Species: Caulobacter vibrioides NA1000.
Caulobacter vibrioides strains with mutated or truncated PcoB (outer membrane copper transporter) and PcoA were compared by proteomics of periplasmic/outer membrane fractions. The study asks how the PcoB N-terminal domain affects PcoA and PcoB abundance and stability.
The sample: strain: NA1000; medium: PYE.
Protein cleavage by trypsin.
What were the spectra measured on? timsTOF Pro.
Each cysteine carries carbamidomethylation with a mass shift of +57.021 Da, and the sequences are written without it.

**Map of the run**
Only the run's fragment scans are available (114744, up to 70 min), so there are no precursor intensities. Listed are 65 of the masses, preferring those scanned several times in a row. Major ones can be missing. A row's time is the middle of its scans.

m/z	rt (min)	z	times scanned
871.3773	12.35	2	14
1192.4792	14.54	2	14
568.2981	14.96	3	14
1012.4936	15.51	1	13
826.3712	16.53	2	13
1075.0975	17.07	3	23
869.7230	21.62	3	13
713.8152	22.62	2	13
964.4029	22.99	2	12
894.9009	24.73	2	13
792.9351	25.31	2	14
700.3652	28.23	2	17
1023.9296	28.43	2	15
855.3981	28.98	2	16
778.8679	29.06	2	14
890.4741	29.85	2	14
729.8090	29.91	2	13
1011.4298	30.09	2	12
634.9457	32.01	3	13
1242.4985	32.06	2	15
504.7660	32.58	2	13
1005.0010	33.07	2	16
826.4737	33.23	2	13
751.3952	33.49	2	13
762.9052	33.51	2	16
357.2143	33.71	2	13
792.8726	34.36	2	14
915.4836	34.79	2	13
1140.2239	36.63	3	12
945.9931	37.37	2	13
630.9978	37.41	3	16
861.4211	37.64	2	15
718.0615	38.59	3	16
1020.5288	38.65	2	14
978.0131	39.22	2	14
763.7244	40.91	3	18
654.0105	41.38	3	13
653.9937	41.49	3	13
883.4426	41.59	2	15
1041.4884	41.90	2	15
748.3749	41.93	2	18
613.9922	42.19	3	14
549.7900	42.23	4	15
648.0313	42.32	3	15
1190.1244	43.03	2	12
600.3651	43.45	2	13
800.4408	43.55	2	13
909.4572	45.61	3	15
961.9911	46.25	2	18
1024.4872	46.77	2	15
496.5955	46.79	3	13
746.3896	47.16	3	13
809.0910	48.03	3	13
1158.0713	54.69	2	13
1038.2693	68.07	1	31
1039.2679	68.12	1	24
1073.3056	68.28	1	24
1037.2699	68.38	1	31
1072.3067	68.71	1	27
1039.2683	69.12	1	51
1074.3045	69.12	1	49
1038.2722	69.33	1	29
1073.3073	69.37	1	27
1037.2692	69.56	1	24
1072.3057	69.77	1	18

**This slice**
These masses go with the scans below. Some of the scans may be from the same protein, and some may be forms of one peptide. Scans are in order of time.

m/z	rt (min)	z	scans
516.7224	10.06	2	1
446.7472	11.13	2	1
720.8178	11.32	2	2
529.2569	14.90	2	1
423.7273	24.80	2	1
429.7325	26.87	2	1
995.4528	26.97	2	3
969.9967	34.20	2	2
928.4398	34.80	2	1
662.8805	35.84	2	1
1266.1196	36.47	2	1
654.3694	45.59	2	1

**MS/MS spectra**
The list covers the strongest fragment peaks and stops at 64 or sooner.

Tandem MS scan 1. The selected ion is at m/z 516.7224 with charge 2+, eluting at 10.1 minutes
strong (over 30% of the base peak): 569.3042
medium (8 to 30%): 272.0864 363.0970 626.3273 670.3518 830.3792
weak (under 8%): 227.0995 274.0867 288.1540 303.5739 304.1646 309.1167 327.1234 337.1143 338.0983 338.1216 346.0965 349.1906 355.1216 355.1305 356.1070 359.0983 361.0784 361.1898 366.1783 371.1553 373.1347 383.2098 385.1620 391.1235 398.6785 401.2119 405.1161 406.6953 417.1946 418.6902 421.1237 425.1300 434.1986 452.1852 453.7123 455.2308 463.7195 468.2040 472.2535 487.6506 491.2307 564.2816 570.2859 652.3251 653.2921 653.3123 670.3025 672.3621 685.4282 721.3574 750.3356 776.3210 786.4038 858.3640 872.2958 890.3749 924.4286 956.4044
Candidates:
1. SDCTPAPER - firm
From: Glycosyltransferase hfsG (hfsG, A0A0H3C998)
What each peak is: y_2+ at 304.1646, b_3+ at 363.0970, y_3-H2O+ at 383.2098, y_3+ at 401.2119, y_7-H2O++ at 406.6953, y_4-NH3+ at 455.2308, y_4+ at 472.2535, y_5+ at 569.3042, y_6-NH3+ at 653.3123, y_6+ at 670.3518, y_7+ at 830.3792

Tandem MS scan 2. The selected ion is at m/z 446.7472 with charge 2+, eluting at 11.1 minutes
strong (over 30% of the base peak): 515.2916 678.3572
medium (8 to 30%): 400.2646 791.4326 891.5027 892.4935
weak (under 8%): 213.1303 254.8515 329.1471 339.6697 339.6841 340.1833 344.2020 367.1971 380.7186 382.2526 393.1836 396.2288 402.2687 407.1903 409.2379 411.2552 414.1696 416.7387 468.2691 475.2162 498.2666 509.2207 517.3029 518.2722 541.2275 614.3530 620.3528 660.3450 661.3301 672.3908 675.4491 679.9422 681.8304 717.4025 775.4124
Candidates:
1. TLYDKPR - firm
From: Cytochrome C family protein (CCNA_01767, A0A0H3C872)
What each peak is: y_5++ at 339.6841, y_3-H2O+ at 382.2526, y_6++ at 396.2288, y_3+ at 400.2646, YDK internal at 407.1903, b_4-H2O+ at 475.2162, y_4-NH3+ at 498.2666, y_4+ at 515.2916, y_5-H2O+ at 660.3450, y_5-NH3+ at 661.3301, y_5+ at 678.3572, y_6+ at 791.4326

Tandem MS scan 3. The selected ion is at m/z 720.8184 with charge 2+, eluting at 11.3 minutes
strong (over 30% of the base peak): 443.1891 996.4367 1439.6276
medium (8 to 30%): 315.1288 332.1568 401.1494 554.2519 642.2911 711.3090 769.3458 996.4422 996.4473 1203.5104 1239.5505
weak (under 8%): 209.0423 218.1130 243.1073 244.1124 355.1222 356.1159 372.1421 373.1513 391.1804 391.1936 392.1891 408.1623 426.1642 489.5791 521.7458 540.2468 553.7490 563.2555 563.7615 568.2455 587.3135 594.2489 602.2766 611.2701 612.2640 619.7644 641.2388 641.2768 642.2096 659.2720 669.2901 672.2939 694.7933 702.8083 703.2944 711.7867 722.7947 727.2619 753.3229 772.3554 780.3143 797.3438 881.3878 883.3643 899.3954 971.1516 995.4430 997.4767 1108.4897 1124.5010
Candidates: unidentified
Part of the spectrum fits: AENQPEQSYSER (2+), giving b_3+ at 315.1288, y_3+ at 391.1936, b_4+ at 443.1891, y_6+ at 769.3458, b_7+ at 797.3438, y_8+ at 995.4430

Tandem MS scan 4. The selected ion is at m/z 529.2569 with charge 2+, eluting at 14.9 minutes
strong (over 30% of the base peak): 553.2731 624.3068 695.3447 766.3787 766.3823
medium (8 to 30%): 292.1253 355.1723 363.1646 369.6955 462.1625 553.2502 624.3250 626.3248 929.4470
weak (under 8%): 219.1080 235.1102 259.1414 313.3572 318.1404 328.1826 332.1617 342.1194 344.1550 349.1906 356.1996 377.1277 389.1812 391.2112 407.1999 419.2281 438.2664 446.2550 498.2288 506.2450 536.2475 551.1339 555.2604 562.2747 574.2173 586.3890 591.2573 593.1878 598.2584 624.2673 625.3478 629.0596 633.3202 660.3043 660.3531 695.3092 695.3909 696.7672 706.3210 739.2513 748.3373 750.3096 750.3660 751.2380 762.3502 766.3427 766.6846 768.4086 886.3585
Candidates:
1. GAYAAAYNTR - firm
From: Soluble lytic murein transglycosylase SdpA (sdpA, A0A0H3C7P1)
What each peak is: y_2-NH3+ at 259.1414, b_3+ at 292.1253, b_4+ at 363.1646, y_4-NH3+ at 536.2475, y_4+ at 553.2731, y_5+ at 624.3068, y_6+ at 695.3447, y_7+ at 766.3823, y_8+ at 929.4470

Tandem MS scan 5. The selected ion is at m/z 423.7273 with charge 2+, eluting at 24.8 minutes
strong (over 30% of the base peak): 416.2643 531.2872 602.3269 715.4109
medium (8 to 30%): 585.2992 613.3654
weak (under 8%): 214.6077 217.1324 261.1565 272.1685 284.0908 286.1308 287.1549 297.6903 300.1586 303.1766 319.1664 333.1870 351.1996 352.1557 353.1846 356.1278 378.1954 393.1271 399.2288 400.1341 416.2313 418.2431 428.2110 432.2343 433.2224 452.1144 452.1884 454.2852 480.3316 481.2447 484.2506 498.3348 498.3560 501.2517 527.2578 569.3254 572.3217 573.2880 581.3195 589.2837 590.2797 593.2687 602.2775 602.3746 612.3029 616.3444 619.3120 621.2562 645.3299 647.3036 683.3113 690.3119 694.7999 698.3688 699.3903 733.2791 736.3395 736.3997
Candidates:
1. MLADIGAR - firm
From: Soluble lytic murein transglycosylase SdpA (sdpA, A0A0H3C7P1)
What each peak is: LAD internal at 300.1586, y_3+ at 303.1766, y_4-NH3+ at 399.2288, y_4+ at 416.2643, y_5+ at 531.2872, y_6-NH3+ at 585.2992, y_6+ at 602.3269, y_7+ at 715.4109

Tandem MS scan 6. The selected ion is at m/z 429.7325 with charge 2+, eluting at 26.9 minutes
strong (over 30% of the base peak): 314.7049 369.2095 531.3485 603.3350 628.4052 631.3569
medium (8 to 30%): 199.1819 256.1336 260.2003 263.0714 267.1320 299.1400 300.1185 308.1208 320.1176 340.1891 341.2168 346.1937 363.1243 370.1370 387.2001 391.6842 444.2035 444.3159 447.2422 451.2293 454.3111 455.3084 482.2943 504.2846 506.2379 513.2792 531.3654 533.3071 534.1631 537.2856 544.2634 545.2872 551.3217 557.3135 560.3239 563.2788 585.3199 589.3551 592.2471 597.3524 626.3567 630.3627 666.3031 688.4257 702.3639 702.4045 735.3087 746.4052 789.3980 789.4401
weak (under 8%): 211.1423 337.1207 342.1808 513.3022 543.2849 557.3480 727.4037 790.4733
Candidates:
1. DDPSALLK - fair
From: Glycosyltransferase hfsG (hfsG, A0A0H3C998), if the peptide is right
What each peak is: y_2+ at 260.2003, a_3+ at 300.1185, y_6++ at 314.7049, y_4+ at 444.3159, PSALL internal at 482.2943, y_5+ at 531.3485, y_6+ at 628.4052

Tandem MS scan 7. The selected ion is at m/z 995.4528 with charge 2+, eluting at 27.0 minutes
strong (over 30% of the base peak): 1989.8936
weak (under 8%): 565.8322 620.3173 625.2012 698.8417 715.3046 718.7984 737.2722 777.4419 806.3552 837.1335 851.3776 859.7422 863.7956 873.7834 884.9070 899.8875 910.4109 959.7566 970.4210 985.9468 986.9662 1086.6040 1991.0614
Candidates: none found

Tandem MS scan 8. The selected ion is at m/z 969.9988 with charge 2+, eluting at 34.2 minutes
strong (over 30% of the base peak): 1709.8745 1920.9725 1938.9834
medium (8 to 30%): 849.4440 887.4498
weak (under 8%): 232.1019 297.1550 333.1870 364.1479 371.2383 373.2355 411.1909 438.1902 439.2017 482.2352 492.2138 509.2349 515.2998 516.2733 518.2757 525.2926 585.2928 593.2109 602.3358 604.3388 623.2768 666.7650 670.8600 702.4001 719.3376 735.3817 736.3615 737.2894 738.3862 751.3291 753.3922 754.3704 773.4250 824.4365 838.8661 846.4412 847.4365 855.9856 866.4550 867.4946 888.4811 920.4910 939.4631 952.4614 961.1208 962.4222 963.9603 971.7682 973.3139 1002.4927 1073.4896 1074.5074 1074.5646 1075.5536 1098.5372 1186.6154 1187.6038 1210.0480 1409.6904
Candidates:
1. QTPQANIIADDAVSGSPVR - good
From: Cytochrome C family protein (CCNA_01767, A0A0H3C872)
What each peak is: PQA internal at 297.1550, y_3+ at 371.2383, b_4-NH3+ at 438.1902, b_5-NH3+ at 509.2349, y_5+ at 515.2998, y_6-NH3+ at 585.2928, y_6+ at 602.3358, b_6-NH3+ at 623.2768, b_7-H2O+ at 735.3817, b_7-NH3+ at 736.3615, b_7+ at 753.3922, y_17-H2O++ at 846.4412, b_8-NH3+ at 849.4440, y_9+ at 887.4498, b_9-NH3+ at 920.4910, y_10+ at 1002.4927, y_12+ at 1186.6154, y_17+ at 1709.8745

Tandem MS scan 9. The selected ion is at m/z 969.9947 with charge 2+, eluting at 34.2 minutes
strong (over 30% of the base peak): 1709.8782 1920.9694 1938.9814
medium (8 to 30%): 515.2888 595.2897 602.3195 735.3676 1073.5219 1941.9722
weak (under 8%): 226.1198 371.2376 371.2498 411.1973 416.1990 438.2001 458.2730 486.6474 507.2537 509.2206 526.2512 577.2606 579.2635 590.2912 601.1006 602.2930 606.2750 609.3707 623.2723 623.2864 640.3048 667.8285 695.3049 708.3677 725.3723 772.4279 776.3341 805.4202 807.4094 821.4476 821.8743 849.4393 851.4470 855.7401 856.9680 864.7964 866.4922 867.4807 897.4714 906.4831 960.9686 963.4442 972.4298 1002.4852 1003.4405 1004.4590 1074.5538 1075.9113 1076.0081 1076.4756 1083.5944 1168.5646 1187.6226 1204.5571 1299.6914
The same precursor as scan 8 and at about the same time. Recurring here: scan 8's y_3+, y_5+, y_10+ and y_17+.
Candidates:
1. QTPQANIIADDAVSGSPVR - firm
From: Cytochrome C family protein (CCNA_01767, A0A0H3C872)
What each peak is: y_3+ at 371.2376, PQAN internal at 411.1973, b_4-NH3+ at 438.2001, y_4+ at 458.2730, y_5+ at 515.2888, y_6+ at 602.3195, b_6-NH3+ at 623.2723, b_6+ at 640.3048, b_7-H2O+ at 735.3676, y_8+ at 772.4279, b_8-NH3+ at 849.4393, y_10+ at 1002.4852, y_11+ at 1073.5219, y_13+ at 1299.6914, y_17+ at 1709.8782, p+ at 1938.9814

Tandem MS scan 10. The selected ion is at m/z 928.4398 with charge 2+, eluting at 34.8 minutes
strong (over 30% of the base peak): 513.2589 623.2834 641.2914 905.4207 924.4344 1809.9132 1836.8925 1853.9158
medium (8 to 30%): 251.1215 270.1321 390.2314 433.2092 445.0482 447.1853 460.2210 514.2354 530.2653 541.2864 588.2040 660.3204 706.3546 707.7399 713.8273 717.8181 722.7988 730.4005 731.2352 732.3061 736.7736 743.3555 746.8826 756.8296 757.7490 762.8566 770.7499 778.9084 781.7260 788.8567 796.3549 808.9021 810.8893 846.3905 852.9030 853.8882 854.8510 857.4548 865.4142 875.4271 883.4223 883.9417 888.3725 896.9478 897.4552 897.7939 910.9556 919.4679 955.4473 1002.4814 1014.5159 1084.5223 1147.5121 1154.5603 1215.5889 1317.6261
Candidates:
1. GGYVYTPSVASAETASAQP - tentative
From: Soluble lytic murein transglycosylase SdpA (sdpA, A0A0H3C7P1), if the peptide is right
What each peak is: b_6-H2O+ at 623.2834, b_6+ at 641.2914, b_9+ at 924.4344, y_13+ at 1215.5889

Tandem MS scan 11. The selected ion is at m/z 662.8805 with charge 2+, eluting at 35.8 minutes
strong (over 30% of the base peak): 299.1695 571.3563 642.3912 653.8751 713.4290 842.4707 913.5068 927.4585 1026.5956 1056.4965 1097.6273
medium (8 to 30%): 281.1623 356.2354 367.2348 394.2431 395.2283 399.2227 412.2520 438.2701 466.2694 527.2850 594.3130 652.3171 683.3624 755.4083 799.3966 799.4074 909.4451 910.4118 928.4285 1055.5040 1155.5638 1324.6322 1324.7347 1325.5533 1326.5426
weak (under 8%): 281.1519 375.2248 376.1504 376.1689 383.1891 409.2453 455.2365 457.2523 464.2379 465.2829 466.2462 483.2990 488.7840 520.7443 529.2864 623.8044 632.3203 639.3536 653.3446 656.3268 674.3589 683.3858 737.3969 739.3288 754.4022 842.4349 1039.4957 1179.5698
Candidates:
1. QVALAEAAPVSLR - firm
From: Glycosyltransferase hfsG (hfsG, A0A0H3C998)
What each peak is: b_3-H2O+ at 281.1623, b_3+ at 299.1695, b_4-H2O+ at 394.2431, b_4-NH3+ at 395.2283, b_4+ at 412.2520, y_9++ at 457.2523, b_5-H2O+ at 465.2829, b_5-NH3+ at 466.2694, b_5+ at 483.2990, y_5+ at 571.3563, b_6-H2O+ at 594.3130, y_6+ at 642.3912, p-H2O++ at 653.8751, b_7+ at 683.3624, y_7+ at 713.4290, b_8-NH3+ at 737.3969, b_8+ at 754.4022, y_8+ at 842.4707, y_9+ at 913.5068, y_10+ at 1026.5956, y_11+ at 1097.6273
Probable co-eluting peptide: AVVEQFENYVK (2+), giving b_4+ at 399.2227, y_3+ at 409.2453, y_6+ at 799.3966, y_7+ at 927.4585, y_8+ at 1056.4965, y_9+ at 1155.5638, b_10+ at 1179.5698

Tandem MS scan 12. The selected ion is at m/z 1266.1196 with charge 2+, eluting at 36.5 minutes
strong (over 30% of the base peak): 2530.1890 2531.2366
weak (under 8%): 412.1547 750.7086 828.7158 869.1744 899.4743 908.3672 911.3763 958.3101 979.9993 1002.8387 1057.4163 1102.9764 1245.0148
Candidates: unassigned

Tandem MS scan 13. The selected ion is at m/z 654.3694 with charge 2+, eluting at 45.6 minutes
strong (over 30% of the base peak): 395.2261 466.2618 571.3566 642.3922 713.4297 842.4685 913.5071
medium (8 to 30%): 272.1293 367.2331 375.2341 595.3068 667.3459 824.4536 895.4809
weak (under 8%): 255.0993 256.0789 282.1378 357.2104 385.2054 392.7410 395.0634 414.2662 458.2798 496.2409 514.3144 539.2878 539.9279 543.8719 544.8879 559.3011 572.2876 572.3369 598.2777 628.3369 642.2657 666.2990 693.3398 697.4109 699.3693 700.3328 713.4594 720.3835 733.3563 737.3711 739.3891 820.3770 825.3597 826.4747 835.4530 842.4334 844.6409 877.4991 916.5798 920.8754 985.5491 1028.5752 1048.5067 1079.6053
Against scan 11, the neutral mass is about 17.02 Da lighter. Shared peaks include that scan's y_5+, y_6+, y_7+, y_8+ and y_9+. Moved by the same mass: scan 11's b_4+ to 395.2261, b_8+ to 737.3711.
Candidates:
1. [Gln->pyro-Glu]-QVALAEAAPVSLR - firm
From: Glycosyltransferase hfsG (hfsG, A0A0H3C998)
What each peak is: a_4+ at 367.2331, y_3+ at 375.2341, ALAE internal at 385.2054, b_4+ at 395.2261, b_5+ at 466.2618, y_5+ at 571.3566, b_6+ at 595.3068, y_6+ at 642.3922, y_7+ at 713.4297, b_8+ at 737.3711, y_8-H2O+ at 824.4536, y_8+ at 842.4685, y_9+ at 913.5071, y_11-H2O+ at 1079.6053

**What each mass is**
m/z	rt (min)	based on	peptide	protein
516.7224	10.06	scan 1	SDCTPAPER	hfsG
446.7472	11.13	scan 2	TLYDKPR	Cytochrome C family protein (A0A0H3C872)
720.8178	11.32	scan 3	unlabelled	-
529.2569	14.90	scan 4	GAYAAAYNTR	sdpA
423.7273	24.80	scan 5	MLADIGAR	sdpA
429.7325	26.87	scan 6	DDPSALLK (uncertain)	hfsG, if the peptide is right
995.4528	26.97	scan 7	unlabelled	-
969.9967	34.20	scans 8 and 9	QTPQANIIADDAVSGSPVR	Cytochrome C family protein (A0A0H3C872)
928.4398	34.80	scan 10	GGYVYTPSVASAETASAQP (uncertain)	sdpA, if the peptide is right
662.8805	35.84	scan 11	QVALAEAAPVSLR	hfsG
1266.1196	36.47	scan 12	unlabelled	-
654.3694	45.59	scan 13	[Gln->pyro-Glu]-QVALAEAAPVSLR	hfsG

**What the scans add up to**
- Scans 1, 11 and 13: 2 peptides of Glycosyltransferase hfsG (hfsG, A0A0H3C998). These scans cover residues 157-165 and 281-293 of its 309 residues. Scan 6 may belong here too.
- Scans 2, 8 and 9: 2 peptides of Cytochrome C family protein (CCNA_01767, A0A0H3C872). These scans cover residues 27-45 and 120-126 of its 132 residues.
- Scans 4 and 5: 2 peptides of Soluble lytic murein transglycosylase SdpA (sdpA, A0A0H3C7P1). These scans cover residues 322-331 and 451-458 of its 699 residues. Scan 10 may belong here too.